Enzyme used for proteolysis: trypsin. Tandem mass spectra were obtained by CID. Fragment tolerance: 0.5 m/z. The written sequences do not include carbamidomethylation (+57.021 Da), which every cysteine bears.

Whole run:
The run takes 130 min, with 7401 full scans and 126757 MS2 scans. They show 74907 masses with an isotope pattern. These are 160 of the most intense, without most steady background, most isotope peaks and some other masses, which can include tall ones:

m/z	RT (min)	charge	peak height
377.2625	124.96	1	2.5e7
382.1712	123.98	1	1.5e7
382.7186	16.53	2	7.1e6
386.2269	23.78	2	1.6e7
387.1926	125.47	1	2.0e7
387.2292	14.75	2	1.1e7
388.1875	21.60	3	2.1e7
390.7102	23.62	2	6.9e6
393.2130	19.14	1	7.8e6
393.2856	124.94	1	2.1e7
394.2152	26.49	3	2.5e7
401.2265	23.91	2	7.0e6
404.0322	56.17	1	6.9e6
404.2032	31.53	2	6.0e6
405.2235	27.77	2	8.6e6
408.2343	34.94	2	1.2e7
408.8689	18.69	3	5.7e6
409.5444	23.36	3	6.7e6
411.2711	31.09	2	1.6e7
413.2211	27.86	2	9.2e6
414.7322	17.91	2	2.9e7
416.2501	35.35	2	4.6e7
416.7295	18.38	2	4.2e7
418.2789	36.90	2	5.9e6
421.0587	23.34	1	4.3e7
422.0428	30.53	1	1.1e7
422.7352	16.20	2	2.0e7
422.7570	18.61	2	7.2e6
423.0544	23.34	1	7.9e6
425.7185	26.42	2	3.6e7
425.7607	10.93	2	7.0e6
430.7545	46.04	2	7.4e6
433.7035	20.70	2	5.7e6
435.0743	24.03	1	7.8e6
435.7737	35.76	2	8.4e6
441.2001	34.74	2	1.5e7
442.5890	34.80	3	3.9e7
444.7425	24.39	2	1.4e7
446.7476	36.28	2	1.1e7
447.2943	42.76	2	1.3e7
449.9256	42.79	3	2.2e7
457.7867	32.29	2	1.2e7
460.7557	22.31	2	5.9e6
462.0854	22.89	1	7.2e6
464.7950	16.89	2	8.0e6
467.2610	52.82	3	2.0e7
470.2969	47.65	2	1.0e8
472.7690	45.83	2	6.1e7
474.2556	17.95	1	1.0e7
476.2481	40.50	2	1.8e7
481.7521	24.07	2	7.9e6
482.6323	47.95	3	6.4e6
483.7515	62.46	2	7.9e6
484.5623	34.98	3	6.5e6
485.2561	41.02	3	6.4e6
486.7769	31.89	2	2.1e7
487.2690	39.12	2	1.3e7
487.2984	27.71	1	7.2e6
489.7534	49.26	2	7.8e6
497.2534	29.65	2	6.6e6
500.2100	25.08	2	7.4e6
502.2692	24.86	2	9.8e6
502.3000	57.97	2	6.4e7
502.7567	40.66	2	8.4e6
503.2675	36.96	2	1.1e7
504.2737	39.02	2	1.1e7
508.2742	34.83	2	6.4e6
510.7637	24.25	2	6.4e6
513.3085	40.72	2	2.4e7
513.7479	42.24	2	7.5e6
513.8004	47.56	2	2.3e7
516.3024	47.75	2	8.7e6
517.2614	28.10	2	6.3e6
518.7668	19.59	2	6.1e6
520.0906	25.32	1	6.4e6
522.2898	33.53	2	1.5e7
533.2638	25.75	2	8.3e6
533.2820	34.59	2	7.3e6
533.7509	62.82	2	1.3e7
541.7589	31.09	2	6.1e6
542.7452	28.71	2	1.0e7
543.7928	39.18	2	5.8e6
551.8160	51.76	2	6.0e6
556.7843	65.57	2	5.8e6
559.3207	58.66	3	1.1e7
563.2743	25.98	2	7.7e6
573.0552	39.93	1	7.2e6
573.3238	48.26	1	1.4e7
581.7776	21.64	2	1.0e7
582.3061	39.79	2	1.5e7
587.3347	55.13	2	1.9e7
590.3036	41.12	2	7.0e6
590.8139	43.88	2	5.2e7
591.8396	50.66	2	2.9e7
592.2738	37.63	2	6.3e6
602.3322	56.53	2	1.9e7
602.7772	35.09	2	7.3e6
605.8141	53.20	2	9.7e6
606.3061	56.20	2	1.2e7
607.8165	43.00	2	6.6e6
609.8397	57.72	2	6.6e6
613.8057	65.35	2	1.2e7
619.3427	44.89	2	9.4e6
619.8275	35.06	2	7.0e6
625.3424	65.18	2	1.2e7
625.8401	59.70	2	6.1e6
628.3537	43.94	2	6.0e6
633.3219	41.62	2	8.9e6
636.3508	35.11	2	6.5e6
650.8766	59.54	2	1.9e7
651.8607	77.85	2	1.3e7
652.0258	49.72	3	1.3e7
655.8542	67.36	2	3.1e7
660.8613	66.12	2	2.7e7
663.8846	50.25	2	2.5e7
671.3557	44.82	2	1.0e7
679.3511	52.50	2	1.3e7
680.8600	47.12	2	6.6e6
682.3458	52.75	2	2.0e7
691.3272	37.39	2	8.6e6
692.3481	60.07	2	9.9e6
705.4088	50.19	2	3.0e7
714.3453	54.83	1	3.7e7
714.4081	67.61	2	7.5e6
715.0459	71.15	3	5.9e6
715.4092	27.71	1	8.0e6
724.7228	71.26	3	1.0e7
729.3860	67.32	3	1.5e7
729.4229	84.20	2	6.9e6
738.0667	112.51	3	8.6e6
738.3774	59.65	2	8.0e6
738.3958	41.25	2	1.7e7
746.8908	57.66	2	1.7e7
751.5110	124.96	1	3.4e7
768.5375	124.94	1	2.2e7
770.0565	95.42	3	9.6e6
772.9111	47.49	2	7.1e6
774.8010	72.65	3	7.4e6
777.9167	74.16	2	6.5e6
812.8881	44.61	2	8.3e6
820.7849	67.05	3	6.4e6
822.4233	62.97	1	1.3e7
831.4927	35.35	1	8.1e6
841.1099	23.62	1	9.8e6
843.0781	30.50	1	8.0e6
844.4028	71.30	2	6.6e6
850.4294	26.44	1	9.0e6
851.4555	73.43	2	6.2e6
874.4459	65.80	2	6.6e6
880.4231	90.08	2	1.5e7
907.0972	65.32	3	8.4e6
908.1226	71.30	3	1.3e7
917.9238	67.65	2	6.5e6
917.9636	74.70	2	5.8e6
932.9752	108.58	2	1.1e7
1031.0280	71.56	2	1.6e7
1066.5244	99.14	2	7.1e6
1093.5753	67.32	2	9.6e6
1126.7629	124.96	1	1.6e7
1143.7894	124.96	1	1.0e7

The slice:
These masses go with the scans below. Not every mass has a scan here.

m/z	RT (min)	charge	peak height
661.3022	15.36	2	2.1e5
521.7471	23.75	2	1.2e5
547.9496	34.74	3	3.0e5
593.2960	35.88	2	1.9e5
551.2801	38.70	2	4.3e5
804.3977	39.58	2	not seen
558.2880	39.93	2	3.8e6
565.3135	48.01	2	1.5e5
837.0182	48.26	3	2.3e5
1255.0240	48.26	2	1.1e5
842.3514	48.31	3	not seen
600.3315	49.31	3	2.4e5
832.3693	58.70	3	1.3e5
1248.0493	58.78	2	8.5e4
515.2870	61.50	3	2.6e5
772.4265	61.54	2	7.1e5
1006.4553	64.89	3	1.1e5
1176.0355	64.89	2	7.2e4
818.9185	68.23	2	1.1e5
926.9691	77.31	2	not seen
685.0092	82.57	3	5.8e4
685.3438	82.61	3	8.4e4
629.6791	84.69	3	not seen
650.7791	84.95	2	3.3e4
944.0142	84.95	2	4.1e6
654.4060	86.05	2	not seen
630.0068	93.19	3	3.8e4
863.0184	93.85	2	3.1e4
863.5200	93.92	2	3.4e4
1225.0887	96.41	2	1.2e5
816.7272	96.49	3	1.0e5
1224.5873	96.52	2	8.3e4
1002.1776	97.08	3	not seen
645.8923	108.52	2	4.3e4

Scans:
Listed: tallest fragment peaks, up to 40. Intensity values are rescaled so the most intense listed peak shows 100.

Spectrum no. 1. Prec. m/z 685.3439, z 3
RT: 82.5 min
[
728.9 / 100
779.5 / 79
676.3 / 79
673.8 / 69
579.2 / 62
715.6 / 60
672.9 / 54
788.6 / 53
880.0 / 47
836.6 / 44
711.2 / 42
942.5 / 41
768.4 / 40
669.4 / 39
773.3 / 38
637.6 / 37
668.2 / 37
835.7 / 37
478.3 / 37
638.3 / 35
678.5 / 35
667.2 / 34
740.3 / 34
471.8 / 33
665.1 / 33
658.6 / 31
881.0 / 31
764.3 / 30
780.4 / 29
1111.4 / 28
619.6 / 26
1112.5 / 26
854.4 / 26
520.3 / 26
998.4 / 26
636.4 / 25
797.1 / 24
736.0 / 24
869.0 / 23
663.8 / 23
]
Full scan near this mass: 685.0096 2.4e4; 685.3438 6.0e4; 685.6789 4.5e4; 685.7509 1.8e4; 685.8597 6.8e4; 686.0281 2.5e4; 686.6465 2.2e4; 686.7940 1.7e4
Best hit: LYEDNEYALYTVTLFAK as its M+1 isotope
Probability: 90%
Assignments:
m/z 471.8: y8^2
m/z 478.3: y4
m/z 579.2: y5
m/z 636.4: y11-H2O^2
m/z 637.6: b10^2
m/z 678.5: y6
m/z 728.9: b12-H2O^2
m/z 764.3: b6
m/z 779.5: y7
m/z 780.4: y7+i
m/z 788.6: b13^2
m/z 942.5: y8
m/z 998.4: b8
m/z 1111.4: b9

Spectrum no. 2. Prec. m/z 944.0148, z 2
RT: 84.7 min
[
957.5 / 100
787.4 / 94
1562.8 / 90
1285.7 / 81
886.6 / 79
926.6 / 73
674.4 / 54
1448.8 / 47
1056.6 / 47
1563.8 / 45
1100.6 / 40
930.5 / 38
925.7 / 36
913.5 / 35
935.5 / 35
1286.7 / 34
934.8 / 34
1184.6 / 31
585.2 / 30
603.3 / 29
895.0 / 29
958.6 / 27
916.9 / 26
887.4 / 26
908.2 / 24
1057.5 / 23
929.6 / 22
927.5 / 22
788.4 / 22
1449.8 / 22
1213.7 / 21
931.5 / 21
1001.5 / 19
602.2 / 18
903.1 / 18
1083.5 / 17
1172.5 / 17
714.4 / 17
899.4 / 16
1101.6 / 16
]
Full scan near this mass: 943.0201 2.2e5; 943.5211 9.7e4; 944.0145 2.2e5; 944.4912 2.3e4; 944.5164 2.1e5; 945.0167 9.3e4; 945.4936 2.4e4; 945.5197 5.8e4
Best hit: NPINYTQVAVLADDILK
Probability: 99%
Assignments:
m/z 585.2: b5-NH3
m/z 602.2: b5
m/z 603.3: y5
m/z 674.4: y6
m/z 787.4: y7
m/z 788.4: y7+i
m/z 886.6: y8
m/z 887.4: y8+i
m/z 930.5: b8
m/z 931.5: b8+i
m/z 934.8: parent-H2O^2
m/z 957.5: y9
m/z 958.6: y9+i
m/z 1001.5: b9
m/z 1056.6: y10
m/z 1057.5: y10+i
m/z 1083.5: b10-NH3
m/z 1100.6: b10
m/z 1101.6: b10+i
m/z 1184.6: y11
m/z 1213.7: b11
m/z 1285.7: y12
m/z 1286.7: y12+i
m/z 1448.8: y13
m/z 1449.8: y13+i
m/z 1562.8: y14
m/z 1563.8: y14+i

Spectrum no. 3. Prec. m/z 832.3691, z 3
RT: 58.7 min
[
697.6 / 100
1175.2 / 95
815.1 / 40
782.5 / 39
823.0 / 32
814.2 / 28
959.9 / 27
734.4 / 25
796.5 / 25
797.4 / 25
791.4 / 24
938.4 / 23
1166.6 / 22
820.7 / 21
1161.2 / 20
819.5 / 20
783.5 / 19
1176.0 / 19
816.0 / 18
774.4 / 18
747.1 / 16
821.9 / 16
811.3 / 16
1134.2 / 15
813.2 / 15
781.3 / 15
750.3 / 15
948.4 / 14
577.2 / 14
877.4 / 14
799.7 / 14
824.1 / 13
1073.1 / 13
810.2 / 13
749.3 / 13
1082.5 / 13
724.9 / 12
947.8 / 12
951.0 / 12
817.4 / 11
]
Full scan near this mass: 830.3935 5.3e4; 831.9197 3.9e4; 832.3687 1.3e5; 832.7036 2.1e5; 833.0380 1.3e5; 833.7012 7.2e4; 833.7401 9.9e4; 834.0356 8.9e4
Best hit: DIANYNQLDNQEEAQEETGWK
Probability: 90%
Assignments:
m/z 577.2: b5
m/z 724.9: y12^2
m/z 749.3: y6
m/z 774.4: b13^2
m/z 782.5: y13^2
m/z 810.2: b14^2
m/z 819.5: b7
m/z 877.4: y7
m/z 938.4: b16^2
m/z 948.4: y8
m/z 959.9: y16^2
m/z 1073.1: b19-H2O^2
m/z 1134.2: y19^2
m/z 1175.2: b20^2

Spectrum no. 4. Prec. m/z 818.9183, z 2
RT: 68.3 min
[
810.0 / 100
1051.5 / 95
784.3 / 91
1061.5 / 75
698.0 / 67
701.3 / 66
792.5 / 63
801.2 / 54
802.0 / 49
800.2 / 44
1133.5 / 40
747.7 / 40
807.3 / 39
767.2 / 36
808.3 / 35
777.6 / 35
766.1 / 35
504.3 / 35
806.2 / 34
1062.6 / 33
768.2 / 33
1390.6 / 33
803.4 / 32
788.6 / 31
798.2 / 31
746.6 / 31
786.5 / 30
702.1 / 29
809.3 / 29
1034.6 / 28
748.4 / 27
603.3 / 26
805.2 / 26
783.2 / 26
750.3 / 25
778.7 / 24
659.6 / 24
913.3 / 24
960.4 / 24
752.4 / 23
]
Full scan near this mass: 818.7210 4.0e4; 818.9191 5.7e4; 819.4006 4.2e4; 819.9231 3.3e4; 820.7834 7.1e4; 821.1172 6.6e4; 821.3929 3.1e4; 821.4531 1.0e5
Best hit: VFSEITDEIVEVEK
Probability: 90%
Assignments:
m/z 504.3: y4
m/z 603.3: y5
m/z 810.0: parent-H2O^2
m/z 960.4: y8
m/z 1034.6: b9
m/z 1061.5: y9
m/z 1062.6: y9+i
m/z 1133.5: b10
m/z 1390.6: y12

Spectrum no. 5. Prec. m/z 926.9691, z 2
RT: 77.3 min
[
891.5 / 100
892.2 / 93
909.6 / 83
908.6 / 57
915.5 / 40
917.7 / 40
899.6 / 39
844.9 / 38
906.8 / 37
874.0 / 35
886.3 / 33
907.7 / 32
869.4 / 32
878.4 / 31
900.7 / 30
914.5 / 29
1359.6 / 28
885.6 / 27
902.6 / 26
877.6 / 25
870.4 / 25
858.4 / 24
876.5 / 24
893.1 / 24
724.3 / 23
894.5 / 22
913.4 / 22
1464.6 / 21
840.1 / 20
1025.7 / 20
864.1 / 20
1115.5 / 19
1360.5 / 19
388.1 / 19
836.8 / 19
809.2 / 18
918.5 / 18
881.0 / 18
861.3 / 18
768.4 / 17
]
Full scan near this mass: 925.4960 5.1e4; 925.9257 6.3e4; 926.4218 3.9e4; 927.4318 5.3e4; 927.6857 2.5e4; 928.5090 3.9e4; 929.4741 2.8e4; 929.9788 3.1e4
Best hit: EAATFAFGSILDGPSLEK
Probability: 60%
Alternative assignments: anything else, 40%
Assignments:
m/z 858.4: y8
m/z 917.7: parent-H2O^2
m/z 1115.5: y11
m/z 1359.6: b14-H2O
m/z 1360.5: b14-H2O+i
m/z 1464.6: b15

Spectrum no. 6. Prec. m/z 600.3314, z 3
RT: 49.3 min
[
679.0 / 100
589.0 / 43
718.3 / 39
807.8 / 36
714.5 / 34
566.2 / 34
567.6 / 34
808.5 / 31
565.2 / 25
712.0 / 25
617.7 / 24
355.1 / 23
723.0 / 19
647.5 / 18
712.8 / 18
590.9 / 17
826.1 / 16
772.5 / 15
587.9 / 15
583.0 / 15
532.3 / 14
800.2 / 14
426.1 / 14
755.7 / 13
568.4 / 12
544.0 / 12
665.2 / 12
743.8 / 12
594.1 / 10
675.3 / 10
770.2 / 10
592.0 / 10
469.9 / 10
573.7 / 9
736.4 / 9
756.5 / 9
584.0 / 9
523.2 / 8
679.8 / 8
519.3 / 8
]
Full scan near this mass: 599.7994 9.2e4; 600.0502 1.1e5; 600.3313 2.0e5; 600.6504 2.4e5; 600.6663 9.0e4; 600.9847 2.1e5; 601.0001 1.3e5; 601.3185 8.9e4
Best hit: ALAVTRPDPAAAVYEVR
Probability: 90%
Assignments:
m/z 355.1: b4 or b7^2
m/z 532.3: b11^2
m/z 566.2: y4
m/z 567.6: b12^2
m/z 617.7: b13^2
m/z 665.2: y5
m/z 723.0: y13^2
m/z 736.4: y6
m/z 772.5: y14^2
m/z 807.8: y15^2

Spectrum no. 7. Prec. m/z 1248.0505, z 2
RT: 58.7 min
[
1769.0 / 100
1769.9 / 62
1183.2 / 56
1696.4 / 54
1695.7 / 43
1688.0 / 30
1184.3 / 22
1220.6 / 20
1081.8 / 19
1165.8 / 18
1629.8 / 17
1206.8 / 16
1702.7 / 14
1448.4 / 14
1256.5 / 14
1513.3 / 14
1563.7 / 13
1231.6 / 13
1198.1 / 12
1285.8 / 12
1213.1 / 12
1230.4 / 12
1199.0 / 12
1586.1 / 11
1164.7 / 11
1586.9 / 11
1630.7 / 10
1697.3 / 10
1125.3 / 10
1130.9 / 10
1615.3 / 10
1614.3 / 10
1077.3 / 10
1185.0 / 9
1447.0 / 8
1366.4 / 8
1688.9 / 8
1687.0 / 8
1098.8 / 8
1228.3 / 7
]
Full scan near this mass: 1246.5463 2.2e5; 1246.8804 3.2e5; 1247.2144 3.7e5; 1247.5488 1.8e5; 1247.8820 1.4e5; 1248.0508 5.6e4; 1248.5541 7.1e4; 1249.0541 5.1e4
Best hit: DIANYNQLDNQEEAQEETGWK
Probability: 90%
Assignments:
m/z 1077.3: y9
m/z 1098.8: y18^2
m/z 1563.7: y13

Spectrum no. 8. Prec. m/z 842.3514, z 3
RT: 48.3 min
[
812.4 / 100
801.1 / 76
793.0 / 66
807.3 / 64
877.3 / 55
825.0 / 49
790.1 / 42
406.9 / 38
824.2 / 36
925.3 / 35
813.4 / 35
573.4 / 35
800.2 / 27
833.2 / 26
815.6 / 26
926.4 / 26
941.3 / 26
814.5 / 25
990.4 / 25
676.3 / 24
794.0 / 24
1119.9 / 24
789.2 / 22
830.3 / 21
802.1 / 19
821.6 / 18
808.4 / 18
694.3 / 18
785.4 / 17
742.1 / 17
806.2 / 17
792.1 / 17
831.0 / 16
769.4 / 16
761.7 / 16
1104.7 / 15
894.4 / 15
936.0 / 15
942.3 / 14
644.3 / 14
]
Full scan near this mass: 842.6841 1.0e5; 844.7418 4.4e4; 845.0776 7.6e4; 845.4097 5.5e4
Best hit: MYQGAGADMPGGM[Oxidation]DEDAPAASGGAGPK
Probability: 45%
Alternative assignments: MYQGAGADM[Oxidation]PGGMDEDAPAASGGAGPK, 10%; M[Oxidation]YQGAGADMPGGMDEDAPAASGGAGPK, 5%; anything else, 40%
Positional isomers that this scan does not fully resolve.
Assignments (first sequence):
m/z 406.9: y10^2
m/z 573.4: y7
m/z 644.3: y8
m/z 801.1: y18^2
m/z 812.4: y10
m/z 813.4: y10+i
m/z 925.3: b9
m/z 926.4: b9+i
m/z 941.3: b19^2

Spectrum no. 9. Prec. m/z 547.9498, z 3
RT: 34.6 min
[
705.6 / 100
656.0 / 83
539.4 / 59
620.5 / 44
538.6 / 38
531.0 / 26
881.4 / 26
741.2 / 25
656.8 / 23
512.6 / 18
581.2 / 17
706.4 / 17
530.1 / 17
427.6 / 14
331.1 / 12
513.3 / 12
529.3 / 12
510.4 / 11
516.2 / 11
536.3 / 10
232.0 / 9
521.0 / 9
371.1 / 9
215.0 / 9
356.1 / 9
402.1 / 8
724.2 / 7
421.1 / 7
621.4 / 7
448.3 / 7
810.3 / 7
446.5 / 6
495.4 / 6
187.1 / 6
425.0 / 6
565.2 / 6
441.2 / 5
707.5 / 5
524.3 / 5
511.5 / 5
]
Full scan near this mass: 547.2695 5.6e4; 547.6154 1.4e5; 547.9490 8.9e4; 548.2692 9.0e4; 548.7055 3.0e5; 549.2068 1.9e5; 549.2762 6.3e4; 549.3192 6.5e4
Best hit: ACVAYGGAPIHQQLR as its M+1 isotope
Probability: 90%
Assignments:
m/z 232.0: b2
m/z 331.1: b3
m/z 402.1: b4
m/z 446.5: y7^2
m/z 510.4: y9^2
m/z 538.6: y10^2
m/z 565.2: b5
m/z 620.5: y11^2
m/z 656.0: y12^2
m/z 705.6: y13^2

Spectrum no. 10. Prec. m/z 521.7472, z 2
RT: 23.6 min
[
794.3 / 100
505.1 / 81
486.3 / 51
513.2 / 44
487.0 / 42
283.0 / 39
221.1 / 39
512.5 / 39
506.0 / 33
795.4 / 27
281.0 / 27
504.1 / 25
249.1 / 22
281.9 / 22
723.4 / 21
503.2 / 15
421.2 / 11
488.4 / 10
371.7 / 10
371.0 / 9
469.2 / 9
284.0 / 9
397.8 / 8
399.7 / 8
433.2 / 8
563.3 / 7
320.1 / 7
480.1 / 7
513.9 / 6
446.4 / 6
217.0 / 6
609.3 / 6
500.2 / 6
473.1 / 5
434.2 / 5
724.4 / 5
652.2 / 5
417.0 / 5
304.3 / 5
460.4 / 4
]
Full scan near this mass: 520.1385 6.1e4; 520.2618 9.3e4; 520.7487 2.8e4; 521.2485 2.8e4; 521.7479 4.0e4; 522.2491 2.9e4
Best hit: TFACSETVK
Probability: 35%
Alternative assignments: anything else, 65%
Assignments:
m/z 221.1: a2
m/z 249.1: b2
m/z 320.1: b3
m/z 397.8: y7^2
m/z 480.1: b4
m/z 513.2: parent-H2O^2
m/z 563.3: y5
m/z 723.4: y6
m/z 724.4: y6+i
m/z 794.3: y7
m/z 795.4: y7+i

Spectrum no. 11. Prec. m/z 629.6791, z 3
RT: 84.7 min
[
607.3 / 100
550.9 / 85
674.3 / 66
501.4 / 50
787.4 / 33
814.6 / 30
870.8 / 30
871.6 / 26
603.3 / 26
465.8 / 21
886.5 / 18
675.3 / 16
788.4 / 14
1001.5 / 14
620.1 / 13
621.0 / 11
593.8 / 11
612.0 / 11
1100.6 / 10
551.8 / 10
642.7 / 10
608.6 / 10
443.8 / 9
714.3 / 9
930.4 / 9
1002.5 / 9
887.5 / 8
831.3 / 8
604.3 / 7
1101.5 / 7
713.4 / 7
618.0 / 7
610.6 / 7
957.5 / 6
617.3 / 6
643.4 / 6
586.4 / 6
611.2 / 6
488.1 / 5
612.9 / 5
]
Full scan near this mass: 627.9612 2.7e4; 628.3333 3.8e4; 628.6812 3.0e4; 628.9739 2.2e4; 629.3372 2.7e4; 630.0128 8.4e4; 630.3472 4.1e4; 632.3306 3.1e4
Same neutral mass as scan 2, in a different charge state and at about the same time. Shared peaks include that scan's b8, b9, b10, y5, y6, y7, y8 and y9.
Best hit: NPINYTQVAVLADDILK
Probability: 99%
Assignments:
m/z 443.8: y8^2
m/z 465.8: b8^2
m/z 501.4: b9^2
m/z 550.9: b10^2
m/z 603.3: y5
m/z 604.3: y5+i
m/z 607.3: b11^2
m/z 642.7: b12^2
m/z 674.3: y6
m/z 675.3: y6+i
m/z 787.4: y7
m/z 788.4: y7+i
m/z 814.6: b15^2
m/z 831.3: b7
m/z 870.8: b16^2
m/z 886.5: y8
m/z 887.5: y8+i
m/z 930.4: b8
m/z 957.5: y9
m/z 1001.5: b9
m/z 1002.5: b9+i
m/z 1100.6: b10
m/z 1101.5: b10+i

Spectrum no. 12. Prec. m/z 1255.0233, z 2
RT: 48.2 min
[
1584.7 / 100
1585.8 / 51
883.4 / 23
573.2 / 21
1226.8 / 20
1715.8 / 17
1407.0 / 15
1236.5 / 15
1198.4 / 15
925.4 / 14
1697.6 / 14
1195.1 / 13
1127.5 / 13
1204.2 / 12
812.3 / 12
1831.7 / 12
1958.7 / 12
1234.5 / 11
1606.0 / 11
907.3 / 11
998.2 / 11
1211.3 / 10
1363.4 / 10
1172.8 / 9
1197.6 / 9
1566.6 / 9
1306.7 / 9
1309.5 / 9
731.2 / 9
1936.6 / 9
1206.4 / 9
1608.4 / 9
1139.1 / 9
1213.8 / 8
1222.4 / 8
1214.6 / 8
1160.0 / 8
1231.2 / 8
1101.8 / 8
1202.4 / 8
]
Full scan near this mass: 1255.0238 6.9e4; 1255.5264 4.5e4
Best hit: MYQGAGADMPGGMDEDAPAASGGAGPK
Probability: 90%
Assignments:
m/z 573.2: y7
m/z 812.3: y10
m/z 883.4: y11
m/z 907.3: b9-H2O
m/z 925.4: b9
m/z 998.2: y12
m/z 1127.5: y13
m/z 1566.6: y18-H2O
m/z 1584.7: y18
m/z 1585.8: y18+i
m/z 1608.4: b16-H2O
m/z 1697.6: b17
m/z 1715.8: y19
m/z 1936.6: b20
m/z 1958.7: y22

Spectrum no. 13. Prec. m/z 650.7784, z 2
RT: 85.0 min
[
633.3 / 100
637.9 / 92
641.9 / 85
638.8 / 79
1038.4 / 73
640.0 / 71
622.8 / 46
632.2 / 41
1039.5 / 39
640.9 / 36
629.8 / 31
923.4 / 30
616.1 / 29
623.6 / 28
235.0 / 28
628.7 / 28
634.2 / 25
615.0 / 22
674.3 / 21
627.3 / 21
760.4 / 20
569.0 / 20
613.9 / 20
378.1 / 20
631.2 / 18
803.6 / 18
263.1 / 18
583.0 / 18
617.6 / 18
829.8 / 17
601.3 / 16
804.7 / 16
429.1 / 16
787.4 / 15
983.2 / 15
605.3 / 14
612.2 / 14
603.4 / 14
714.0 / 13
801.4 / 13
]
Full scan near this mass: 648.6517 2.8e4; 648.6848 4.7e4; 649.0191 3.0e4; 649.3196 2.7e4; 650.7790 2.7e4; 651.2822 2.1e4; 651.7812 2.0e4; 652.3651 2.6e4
Best hit: DFDYDFFGFK
Probability: 55%
Alternative assignments: anything else, 45%
Assignments:
m/z 235.0: a2
m/z 263.1: b2
m/z 378.1: b3
m/z 641.9: parent-H2O^2
m/z 760.4: y6
m/z 923.4: y7
m/z 1038.4: y8
m/z 1039.5: y8+i

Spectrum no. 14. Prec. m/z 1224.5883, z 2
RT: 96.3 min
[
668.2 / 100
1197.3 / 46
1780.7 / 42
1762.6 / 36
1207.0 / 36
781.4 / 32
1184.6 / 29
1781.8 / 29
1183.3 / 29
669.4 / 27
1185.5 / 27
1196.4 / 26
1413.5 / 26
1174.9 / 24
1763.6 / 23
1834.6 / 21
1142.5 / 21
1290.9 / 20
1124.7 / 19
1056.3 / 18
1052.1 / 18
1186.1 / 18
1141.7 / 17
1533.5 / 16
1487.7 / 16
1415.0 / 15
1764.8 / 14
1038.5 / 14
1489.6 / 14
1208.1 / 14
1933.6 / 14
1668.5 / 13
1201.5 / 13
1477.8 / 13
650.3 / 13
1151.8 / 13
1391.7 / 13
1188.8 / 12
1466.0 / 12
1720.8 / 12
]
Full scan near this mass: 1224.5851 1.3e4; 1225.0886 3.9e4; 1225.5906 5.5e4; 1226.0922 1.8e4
Best hit: AGTVWVNCFDIFDAAIPFGGYK
Probability: 90%
Assignments:
m/z 650.3: y6-H2O
m/z 668.2: y6
m/z 669.4: y6+i
m/z 781.4: y7
m/z 1038.5: y10
m/z 1185.5: y11
m/z 1413.5: y13
m/z 1720.8: y15
m/z 1780.7: b16
m/z 1781.8: b16+i

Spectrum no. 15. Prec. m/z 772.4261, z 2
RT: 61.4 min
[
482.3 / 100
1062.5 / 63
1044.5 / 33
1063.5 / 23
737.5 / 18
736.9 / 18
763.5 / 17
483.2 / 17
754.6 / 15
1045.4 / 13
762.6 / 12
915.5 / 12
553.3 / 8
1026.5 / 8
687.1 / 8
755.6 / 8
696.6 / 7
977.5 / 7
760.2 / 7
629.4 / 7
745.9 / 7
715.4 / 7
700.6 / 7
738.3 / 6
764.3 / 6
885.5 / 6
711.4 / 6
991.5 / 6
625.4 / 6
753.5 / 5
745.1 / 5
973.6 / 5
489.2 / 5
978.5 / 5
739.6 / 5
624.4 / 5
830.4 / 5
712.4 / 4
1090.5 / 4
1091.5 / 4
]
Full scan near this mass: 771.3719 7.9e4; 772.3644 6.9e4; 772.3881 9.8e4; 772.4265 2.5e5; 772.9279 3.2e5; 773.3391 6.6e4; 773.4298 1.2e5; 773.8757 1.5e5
Best hit: VEVTTVFGSAAPPLR
Probability: 90%
Assignments:
m/z 482.3: y4
m/z 483.2: y4+i
m/z 553.3: y5
m/z 624.4: y6
m/z 629.4: b6
m/z 711.4: y7
m/z 763.5: parent-H2O^2
m/z 915.5: y9
m/z 973.6: b10-H2O
m/z 991.5: b10
m/z 1044.5: b11-H2O
m/z 1045.4: b11-H2O+i
m/z 1062.5: b11
m/z 1063.5: b11+i

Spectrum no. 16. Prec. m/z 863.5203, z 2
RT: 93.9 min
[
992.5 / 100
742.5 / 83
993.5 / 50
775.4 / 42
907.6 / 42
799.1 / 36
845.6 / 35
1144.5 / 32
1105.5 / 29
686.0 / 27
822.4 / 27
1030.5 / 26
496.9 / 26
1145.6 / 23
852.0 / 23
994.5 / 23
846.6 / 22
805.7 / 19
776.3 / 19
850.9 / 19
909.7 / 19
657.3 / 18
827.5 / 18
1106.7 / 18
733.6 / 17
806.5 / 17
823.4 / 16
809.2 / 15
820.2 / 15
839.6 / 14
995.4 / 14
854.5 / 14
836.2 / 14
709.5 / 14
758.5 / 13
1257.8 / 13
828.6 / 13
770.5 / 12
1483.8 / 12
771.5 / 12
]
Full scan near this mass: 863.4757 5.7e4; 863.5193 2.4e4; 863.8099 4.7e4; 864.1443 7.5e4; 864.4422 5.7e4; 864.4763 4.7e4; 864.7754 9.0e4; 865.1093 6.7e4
Best hit: LQILLNPLQVFELGK as its M+1 isotope
Probability: 90%
Assignments:
m/z 686.0: y12^2
m/z 742.5: y13^2
m/z 820.2: y7
m/z 1030.5: y9
m/z 1144.5: y10
m/z 1145.6: y10+i
m/z 1257.8: y11
m/z 1483.8: y13

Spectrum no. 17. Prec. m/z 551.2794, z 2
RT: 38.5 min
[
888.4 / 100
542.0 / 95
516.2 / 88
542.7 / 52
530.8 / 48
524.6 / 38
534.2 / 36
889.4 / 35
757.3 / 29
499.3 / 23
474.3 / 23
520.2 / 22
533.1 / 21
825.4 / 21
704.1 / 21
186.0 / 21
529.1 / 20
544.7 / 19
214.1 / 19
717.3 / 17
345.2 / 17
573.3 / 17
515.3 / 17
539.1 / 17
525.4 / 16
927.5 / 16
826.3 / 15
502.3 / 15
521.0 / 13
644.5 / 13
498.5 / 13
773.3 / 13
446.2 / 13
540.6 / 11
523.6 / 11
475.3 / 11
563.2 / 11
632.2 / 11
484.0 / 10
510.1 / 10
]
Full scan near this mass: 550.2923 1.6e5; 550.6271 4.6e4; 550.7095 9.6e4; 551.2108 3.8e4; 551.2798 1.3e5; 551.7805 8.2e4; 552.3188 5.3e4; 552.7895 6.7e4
Best hit: NVDEAVEGLR
Probability: 99%
Assignments:
m/z 186.0: a2
m/z 214.1: b2
m/z 345.2: y3
m/z 474.3: y4
m/z 529.1: b5
m/z 542.0: parent-H2O^2
m/z 573.3: y5
m/z 757.3: b7
m/z 773.3: y7
m/z 888.4: y8
m/z 889.4: y8+i
m/z 927.5: b9

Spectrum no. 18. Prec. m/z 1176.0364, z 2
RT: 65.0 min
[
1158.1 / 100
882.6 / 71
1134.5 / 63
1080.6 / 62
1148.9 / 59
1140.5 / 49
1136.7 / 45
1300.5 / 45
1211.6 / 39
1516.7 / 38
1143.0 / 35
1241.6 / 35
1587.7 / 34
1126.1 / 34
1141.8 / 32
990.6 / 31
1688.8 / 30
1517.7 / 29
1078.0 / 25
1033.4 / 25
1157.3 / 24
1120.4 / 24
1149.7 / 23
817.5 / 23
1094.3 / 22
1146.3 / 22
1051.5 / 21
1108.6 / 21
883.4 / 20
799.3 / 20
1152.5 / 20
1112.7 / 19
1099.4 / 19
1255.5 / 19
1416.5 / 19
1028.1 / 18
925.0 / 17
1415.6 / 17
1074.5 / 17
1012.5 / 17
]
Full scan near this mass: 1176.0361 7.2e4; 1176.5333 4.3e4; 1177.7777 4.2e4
Best hit: EGLESFTATDGYDYQGGSNVLK
Probability: 90%
Assignments:
m/z 817.5: b8-H2O
m/z 1033.4: b10-H2O
m/z 1051.5: b10
m/z 1080.6: y10
m/z 1108.6: b11
m/z 1300.5: y12
m/z 1415.6: y13
m/z 1416.5: y13+i
m/z 1516.7: y14
m/z 1517.7: y14+i
m/z 1587.7: y15
m/z 1688.8: y16

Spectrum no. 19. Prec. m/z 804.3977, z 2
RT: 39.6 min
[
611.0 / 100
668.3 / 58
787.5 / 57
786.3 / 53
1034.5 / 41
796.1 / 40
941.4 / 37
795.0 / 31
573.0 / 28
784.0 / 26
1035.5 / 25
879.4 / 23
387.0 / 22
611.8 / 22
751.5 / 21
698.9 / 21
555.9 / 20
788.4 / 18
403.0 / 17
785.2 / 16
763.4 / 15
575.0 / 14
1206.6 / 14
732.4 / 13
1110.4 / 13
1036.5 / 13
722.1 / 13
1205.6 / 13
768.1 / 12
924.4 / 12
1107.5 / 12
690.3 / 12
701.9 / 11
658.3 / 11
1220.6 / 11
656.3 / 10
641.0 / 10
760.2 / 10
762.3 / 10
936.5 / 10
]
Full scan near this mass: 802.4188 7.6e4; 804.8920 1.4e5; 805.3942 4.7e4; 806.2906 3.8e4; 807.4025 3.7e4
Best hit: GFAHVEFATTEAAQK as its M+1 isotope
Probability: 35%
Alternative assignments: anything else, 65%
Assignments:
m/z 701.9: y13^2
m/z 795.0: parent-H2O^2

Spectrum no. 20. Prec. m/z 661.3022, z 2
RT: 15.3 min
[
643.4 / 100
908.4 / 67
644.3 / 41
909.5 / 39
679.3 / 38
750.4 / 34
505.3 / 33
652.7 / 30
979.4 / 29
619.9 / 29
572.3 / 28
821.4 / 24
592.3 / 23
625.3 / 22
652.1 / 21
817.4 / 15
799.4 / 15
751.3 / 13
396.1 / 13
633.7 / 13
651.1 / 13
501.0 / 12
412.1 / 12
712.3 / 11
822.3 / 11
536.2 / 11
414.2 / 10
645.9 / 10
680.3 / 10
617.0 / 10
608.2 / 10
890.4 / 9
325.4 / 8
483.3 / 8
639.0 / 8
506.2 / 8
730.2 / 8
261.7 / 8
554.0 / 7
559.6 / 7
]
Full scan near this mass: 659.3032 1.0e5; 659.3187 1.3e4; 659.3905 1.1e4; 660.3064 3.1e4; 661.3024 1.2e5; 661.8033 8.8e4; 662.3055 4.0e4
Best hit: EAAAASAASSGSGER
Probability: 99%
Assignments:
m/z 414.2: b5
m/z 483.3: b6-H2O
m/z 505.3: y5
m/z 506.2: y5+i
m/z 572.3: b7
m/z 592.3: y6
m/z 625.3: b8-H2O
m/z 643.4: b8
m/z 644.3: b8+i
m/z 679.3: y7
m/z 680.3: y7+i
m/z 712.3: b9-H2O
m/z 730.2: b9
m/z 750.4: y8
m/z 751.3: y8+i
m/z 799.4: b10-H2O
m/z 817.4: b10
m/z 821.4: y9
m/z 822.3: y9+i
m/z 890.4: y10-H2O
m/z 908.4: y10
m/z 909.5: y10+i
m/z 979.4: y11

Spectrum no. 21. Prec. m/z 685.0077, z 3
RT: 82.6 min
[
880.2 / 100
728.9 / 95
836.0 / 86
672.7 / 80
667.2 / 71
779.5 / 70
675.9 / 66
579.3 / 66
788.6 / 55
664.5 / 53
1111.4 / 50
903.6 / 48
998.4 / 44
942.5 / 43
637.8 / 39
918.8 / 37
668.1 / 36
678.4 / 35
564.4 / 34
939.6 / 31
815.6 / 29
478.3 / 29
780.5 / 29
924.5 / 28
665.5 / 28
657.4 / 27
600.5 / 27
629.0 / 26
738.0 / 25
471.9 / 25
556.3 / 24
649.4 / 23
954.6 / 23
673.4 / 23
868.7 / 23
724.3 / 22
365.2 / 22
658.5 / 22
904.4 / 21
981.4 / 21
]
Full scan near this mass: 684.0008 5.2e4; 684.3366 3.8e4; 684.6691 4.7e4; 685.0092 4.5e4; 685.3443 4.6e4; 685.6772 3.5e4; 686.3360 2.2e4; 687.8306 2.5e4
Best hit: LYEDNEYALYTVTLFAK
Probability: 90%
Assignments:
m/z 365.2: y3
m/z 471.9: y8^2
m/z 478.3: y4
m/z 556.3: b9^2
m/z 579.3: y5
m/z 629.0: b10-H2O^2
m/z 637.8: b10^2
m/z 678.4: y6
m/z 728.9: b12-H2O^2
m/z 738.0: b12^2
m/z 779.5: y7
m/z 780.5: y7+i
m/z 788.6: b13^2
m/z 815.6: y14-H2O^2
m/z 836.0: b14-H2O^2
m/z 918.8: b15^2
m/z 924.5: y8-H2O
m/z 942.5: y8
m/z 998.4: b8
m/z 1111.4: b9

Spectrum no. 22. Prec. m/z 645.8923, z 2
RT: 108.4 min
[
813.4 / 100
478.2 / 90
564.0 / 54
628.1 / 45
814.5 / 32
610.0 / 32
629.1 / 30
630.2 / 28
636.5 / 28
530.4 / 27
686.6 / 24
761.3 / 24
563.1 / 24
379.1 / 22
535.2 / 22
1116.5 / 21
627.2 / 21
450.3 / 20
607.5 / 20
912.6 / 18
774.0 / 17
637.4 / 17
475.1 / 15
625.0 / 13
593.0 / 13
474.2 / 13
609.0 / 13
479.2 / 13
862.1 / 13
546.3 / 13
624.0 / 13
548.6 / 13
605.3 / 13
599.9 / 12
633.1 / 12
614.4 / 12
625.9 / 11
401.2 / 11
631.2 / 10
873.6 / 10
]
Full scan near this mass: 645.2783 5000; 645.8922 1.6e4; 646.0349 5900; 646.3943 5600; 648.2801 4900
Best hit: [Gln->pyro-Glu]-QPGLVGLLEILR
Probability: 99%
Assignments:
m/z 379.1: b4
m/z 401.2: y3
m/z 450.3: a5
m/z 478.2: b5
m/z 479.2: b5+i
m/z 530.4: y4
m/z 535.2: b6
m/z 761.3: b8
m/z 813.4: y7
m/z 814.5: y7+i
m/z 912.6: y8
m/z 1116.5: b11

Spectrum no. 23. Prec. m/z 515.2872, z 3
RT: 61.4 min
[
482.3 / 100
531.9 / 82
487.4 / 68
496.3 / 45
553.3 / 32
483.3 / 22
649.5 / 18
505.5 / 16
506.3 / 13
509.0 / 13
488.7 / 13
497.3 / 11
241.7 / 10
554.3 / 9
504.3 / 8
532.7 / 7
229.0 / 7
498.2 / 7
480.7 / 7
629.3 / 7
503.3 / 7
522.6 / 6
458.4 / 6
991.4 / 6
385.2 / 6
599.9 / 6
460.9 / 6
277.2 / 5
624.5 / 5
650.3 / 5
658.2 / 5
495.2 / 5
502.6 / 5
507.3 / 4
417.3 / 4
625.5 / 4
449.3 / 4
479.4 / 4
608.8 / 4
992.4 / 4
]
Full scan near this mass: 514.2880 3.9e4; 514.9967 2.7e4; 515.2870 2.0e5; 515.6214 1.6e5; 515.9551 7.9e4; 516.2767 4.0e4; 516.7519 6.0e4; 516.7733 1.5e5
Same neutral mass as scan 15, at another charge and at about the same time. Shared peaks include that scan's b6, b10, y4 and y5.
Best hit: VEVTTVFGSAAPPLR
Probability: 99%
Assignments:
m/z 229.0: b2
m/z 241.7: y4^2
m/z 277.2: y5^2
m/z 385.2: y3
m/z 417.3: b8^2
m/z 449.3: y9-H2O^2
m/z 458.4: y9^2
m/z 460.9: b9^2
m/z 482.3: y4
m/z 483.3: y4+i
m/z 487.4: b10-H2O^2
m/z 496.3: b10^2
m/z 531.9: b11^2
m/z 553.3: y5
m/z 554.3: y5+i
m/z 599.9: y12-H2O^2
m/z 608.8: y12^2
m/z 629.3: b6
m/z 649.5: y13-H2O^2
m/z 991.4: b10
m/z 992.4: b10+i

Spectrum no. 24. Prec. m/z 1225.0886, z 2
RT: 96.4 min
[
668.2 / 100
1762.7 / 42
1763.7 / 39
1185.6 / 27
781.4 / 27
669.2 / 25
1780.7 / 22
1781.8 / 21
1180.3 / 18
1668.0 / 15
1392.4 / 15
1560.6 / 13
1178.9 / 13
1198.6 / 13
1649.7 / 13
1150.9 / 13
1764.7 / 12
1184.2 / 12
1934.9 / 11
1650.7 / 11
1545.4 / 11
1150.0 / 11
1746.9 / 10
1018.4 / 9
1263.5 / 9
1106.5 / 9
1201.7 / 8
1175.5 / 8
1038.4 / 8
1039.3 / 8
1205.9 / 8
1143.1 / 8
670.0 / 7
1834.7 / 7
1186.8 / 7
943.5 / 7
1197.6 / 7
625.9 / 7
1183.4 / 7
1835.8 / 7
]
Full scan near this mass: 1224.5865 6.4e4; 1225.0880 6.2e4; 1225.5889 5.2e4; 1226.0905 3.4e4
Best hit: AGTVWVNCFDIFDAAIPFGGYK as its M+1 isotope
Probability: 90%
Assignments:
m/z 668.2: y6
m/z 669.2: y6+i
m/z 781.4: y7
m/z 1018.4: b9-NH3
m/z 1038.4: y10
m/z 1180.3: y21-H2O^2
m/z 1185.6: y11
m/z 1263.5: b11
m/z 1392.4: b12-H2O
m/z 1560.6: y14
m/z 1649.7: b15-H2O
m/z 1762.7: b16-H2O
m/z 1763.7: b16-H2O+i
m/z 1780.7: b16
m/z 1781.8: b16+i
m/z 1834.7: y16
m/z 1835.8: y16+i

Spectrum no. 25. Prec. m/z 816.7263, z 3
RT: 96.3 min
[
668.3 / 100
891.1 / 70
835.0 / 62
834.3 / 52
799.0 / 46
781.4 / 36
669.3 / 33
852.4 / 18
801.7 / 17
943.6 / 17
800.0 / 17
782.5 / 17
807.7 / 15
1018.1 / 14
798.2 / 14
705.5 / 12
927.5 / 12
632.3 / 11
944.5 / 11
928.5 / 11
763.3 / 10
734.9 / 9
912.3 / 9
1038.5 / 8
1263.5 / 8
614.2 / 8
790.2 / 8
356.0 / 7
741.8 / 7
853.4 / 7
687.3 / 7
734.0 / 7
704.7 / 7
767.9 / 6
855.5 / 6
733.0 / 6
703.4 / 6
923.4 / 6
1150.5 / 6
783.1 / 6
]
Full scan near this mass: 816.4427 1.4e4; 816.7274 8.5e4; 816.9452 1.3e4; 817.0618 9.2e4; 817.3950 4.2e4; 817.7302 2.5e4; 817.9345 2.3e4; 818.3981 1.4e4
Same neutral mass as scan 14, in a different charge state and at about the same time. Shared peaks include scan 14's y6, y7 and y10.
Best hit: AGTVWVNCFDIFDAAIPFGGYK
Probability: 90%
Assignments:
m/z 614.2: b6
m/z 632.3: b11^2
m/z 668.3: y6
m/z 669.3: y6+i
m/z 763.3: b13^2 or y7-H2O
m/z 781.4: y7
m/z 782.5: y7+i
m/z 799.0: b14^2
m/z 834.3: b15^2
m/z 852.4: y8
m/z 853.4: y8+i
m/z 891.1: b16^2
m/z 923.4: y9
m/z 1038.5: y10
m/z 1150.5: b10
m/z 1263.5: b11

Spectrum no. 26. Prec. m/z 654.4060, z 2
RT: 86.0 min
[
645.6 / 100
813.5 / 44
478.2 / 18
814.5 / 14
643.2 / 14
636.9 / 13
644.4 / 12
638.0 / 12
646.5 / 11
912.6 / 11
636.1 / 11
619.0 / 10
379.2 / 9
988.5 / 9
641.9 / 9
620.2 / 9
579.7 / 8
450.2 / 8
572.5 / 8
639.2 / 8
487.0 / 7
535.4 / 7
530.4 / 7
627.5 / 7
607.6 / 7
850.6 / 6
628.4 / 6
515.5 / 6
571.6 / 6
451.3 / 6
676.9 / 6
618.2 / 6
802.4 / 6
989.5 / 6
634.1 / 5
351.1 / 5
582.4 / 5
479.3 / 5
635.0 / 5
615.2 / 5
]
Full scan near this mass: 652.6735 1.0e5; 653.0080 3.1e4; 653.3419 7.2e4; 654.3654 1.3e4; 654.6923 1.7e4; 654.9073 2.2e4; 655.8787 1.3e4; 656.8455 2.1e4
Compared with scan 22, this peptide measures about 17.03 Da heavier. Recurring here: scan 22's y4, y7 and y8.
Best hit: QPGLVGLLEILR
Probability: 90%
Assignments:
m/z 379.2: b4-NH3
m/z 478.2: b5-NH3
m/z 479.3: b5-NH3+i
m/z 530.4: y4
m/z 535.4: b6-NH3
m/z 643.2: y5
m/z 645.6: parent-H2O^2
m/z 813.5: y7
m/z 814.5: y7+i
m/z 912.6: y8

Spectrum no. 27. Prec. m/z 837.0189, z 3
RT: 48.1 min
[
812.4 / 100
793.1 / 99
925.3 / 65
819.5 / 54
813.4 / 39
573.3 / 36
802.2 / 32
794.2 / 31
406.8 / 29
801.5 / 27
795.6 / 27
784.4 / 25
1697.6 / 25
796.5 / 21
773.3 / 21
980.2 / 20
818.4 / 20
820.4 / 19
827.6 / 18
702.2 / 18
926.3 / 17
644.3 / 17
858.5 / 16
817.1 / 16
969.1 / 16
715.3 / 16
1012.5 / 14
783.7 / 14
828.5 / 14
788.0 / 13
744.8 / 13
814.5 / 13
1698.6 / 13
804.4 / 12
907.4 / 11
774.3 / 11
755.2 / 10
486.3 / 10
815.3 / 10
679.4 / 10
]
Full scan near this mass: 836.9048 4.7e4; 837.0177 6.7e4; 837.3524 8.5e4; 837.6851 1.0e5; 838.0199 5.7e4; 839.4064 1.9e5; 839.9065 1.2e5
Same neutral mass as scan 12, in a different charge state and at about the same time. The peaks in common include that scan's b9, b17, y7 and y10.
Best hit: MYQGAGADMPGGMDEDAPAASGGAGPK
Probability: 90%
Assignments:
m/z 406.8: y10^2
m/z 486.3: y6
m/z 573.3: y7
m/z 644.3: y8
m/z 679.4: b7
m/z 715.3: y9
m/z 744.8: y17^2
m/z 793.1: y18^2
m/z 812.4: y10
m/z 813.4: y10+i
m/z 858.5: y19^2
m/z 925.3: b9
m/z 926.3: b9+i
m/z 969.1: b20^2
m/z 980.2: y22^2
m/z 1012.5: b21^2
m/z 1697.6: b17
m/z 1698.6: b17+i

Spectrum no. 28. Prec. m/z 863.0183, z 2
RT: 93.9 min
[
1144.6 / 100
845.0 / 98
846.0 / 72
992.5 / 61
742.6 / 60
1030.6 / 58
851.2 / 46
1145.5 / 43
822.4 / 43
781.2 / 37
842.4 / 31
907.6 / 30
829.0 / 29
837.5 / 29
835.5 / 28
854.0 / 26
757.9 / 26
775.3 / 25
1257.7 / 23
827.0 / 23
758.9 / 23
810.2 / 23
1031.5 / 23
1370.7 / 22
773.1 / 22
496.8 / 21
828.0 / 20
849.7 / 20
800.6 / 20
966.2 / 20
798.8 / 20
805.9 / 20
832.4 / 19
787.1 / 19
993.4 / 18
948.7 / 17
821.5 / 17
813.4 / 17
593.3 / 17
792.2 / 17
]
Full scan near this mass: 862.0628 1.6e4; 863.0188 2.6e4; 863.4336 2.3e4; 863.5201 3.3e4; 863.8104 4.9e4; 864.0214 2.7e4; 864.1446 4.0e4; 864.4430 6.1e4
Best hit: LQILLNPLQVFELGK
Probability: 99%
Assignments:
m/z 593.3: y5
m/z 742.6: y13^2
m/z 775.3: b7-NH3
m/z 854.0: parent-H2O^2
m/z 1030.6: y9
m/z 1031.5: y9+i
m/z 1144.6: y10
m/z 1145.5: y10+i
m/z 1257.7: y11
m/z 1370.7: y12

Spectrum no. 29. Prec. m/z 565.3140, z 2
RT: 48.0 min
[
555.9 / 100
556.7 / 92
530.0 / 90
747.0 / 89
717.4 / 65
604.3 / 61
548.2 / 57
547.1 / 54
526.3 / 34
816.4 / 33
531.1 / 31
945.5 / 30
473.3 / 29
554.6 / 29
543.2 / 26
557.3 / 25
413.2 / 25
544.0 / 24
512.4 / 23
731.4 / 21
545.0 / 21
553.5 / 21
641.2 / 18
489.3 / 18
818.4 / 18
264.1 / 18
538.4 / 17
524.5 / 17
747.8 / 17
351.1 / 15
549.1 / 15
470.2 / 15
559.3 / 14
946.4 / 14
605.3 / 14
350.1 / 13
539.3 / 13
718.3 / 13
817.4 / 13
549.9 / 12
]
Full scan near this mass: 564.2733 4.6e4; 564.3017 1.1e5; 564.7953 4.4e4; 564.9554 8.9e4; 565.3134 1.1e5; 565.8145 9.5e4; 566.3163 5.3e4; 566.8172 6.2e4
Best hit: ALEVLDNSIR
Probability: 99%
Assignments:
m/z 413.2: b4
m/z 473.3: y8^2
m/z 489.3: y4
m/z 526.3: b5
m/z 530.0: y9^2
m/z 604.3: y5
m/z 605.3: y5+i
m/z 641.2: b6
m/z 717.4: y6
m/z 718.3: y6+i
m/z 816.4: y7
m/z 817.4: y7+i
m/z 945.5: y8
m/z 946.4: y8+i

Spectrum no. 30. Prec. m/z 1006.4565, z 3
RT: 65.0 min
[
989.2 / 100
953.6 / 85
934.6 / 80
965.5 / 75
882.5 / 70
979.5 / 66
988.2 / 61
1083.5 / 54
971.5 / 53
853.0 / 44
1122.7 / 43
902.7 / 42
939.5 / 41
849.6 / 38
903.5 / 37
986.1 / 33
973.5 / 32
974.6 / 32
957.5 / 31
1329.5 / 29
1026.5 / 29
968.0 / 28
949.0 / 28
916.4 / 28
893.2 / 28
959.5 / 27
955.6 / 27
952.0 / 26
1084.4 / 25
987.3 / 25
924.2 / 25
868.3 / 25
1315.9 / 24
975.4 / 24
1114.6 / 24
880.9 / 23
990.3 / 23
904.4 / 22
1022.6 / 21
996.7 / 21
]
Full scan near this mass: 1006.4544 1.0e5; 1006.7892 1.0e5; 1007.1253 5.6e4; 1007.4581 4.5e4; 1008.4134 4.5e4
Best hit: LDGTEEETFKPAIEQDMGSAEEAYAGTK
Probability: 90%
Assignments:
m/z 868.3: y8
m/z 902.7: b16^2
m/z 934.6: y18^2
m/z 939.5: y9
m/z 968.0: b17^2
m/z 996.7: b18^2
m/z 1022.6: b9
m/z 1026.5: y10
m/z 1083.5: y11
m/z 1084.4: y11+i
m/z 1122.7: y21^2
m/z 1329.5: y13

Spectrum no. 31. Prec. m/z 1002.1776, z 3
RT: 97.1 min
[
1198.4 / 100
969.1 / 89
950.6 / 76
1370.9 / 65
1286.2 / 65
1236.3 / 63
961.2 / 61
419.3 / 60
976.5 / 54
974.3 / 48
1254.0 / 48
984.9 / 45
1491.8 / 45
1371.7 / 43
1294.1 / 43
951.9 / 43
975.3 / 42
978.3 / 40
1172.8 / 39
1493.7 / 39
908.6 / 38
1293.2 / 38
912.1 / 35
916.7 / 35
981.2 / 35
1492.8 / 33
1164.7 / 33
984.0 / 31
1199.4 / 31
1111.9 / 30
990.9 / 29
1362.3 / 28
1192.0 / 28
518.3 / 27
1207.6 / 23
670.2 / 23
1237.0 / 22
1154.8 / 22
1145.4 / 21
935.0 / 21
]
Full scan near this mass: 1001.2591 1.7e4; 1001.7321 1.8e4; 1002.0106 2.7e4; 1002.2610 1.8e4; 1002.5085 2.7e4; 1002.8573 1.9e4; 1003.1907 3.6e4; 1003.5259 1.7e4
Best hit: not identified

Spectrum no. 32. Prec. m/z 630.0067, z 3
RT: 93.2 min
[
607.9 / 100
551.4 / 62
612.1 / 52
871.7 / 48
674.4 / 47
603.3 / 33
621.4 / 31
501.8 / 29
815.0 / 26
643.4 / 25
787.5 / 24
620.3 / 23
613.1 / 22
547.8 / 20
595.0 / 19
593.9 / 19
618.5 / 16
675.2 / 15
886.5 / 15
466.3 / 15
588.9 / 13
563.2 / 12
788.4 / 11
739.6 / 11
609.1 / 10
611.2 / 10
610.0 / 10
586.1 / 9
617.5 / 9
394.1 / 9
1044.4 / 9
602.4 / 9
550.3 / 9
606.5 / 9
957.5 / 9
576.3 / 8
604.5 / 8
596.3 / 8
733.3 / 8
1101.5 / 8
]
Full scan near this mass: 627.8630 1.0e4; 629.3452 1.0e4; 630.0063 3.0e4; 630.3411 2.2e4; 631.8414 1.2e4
Best hit: NPIN[Deamidated]YTQVAVLADDILK
Probability: 45%
Alternative assignments: N[Deamidated]PINYTQVAVLADDILK, 30%; NPINYTQ[Deamidated]VAVLADDILK, 10%; anything else, 15%
Positional isomers that this scan does not fully resolve.
Assignments (first sequence):
m/z 466.3: b8^2
m/z 501.8: b9^2
m/z 551.4: b10^2
m/z 603.3: y5
m/z 604.5: y5+i
m/z 607.9: b11^2
m/z 643.4: y12^2 or b12^2
m/z 674.4: y6
m/z 675.2: y6+i
m/z 787.5: y7
m/z 788.4: y7+i
m/z 815.0: b15^2
m/z 871.7: b16^2
m/z 886.5: y8
m/z 957.5: y9
m/z 1101.5: b10

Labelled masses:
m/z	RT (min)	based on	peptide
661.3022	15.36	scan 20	EAAAASAASSGSGER
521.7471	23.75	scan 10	TFACSETVK (only a guess)
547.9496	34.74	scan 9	ACVAYGGAPIHQQLR as its M+1 isotope
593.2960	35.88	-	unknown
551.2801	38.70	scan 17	NVDEAVEGLR
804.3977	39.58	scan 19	GFAHVEFATTEAAQK as its M+1 isotope (only a guess)
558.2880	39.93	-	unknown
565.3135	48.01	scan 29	ALEVLDNSIR
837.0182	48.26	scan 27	MYQGAGADMPGGMDEDAPAASGGAGPK
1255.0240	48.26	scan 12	MYQGAGADMPGGMDEDAPAASGGAGPK
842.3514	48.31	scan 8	MYQGAGADMPGGM[Oxidation]DEDAPAASGGAGPK (only a guess)
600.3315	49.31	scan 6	ALAVTRPDPAAAVYEVR
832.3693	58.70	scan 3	DIANYNQLDNQEEAQEETGWK
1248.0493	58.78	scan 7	DIANYNQLDNQEEAQEETGWK
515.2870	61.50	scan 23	VEVTTVFGSAAPPLR
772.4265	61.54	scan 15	VEVTTVFGSAAPPLR
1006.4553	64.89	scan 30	LDGTEEETFKPAIEQDMGSAEEAYAGTK
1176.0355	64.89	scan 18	EGLESFTATDGYDYQGGSNVLK
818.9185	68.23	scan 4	VFSEITDEIVEVEK
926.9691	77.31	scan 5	EAATFAFGSILDGPSLEK (uncertain)
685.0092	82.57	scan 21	LYEDNEYALYTVTLFAK
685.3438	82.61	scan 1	LYEDNEYALYTVTLFAK as its M+1 isotope
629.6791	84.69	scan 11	NPINYTQVAVLADDILK
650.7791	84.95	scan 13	DFDYDFFGFK (uncertain)
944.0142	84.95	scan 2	NPINYTQVAVLADDILK
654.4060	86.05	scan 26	QPGLVGLLEILR
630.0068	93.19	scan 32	NPIN[Deamidated]YTQVAVLADDILK (site uncertain)
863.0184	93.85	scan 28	LQILLNPLQVFELGK
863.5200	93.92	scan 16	LQILLNPLQVFELGK as its M+1 isotope
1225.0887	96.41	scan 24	AGTVWVNCFDIFDAAIPFGGYK as its M+1 isotope
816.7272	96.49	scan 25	AGTVWVNCFDIFDAAIPFGGYK
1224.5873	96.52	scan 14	AGTVWVNCFDIFDAAIPFGGYK
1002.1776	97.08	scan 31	unknown
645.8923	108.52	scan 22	[Gln->pyro-Glu]-QPGLVGLLEILR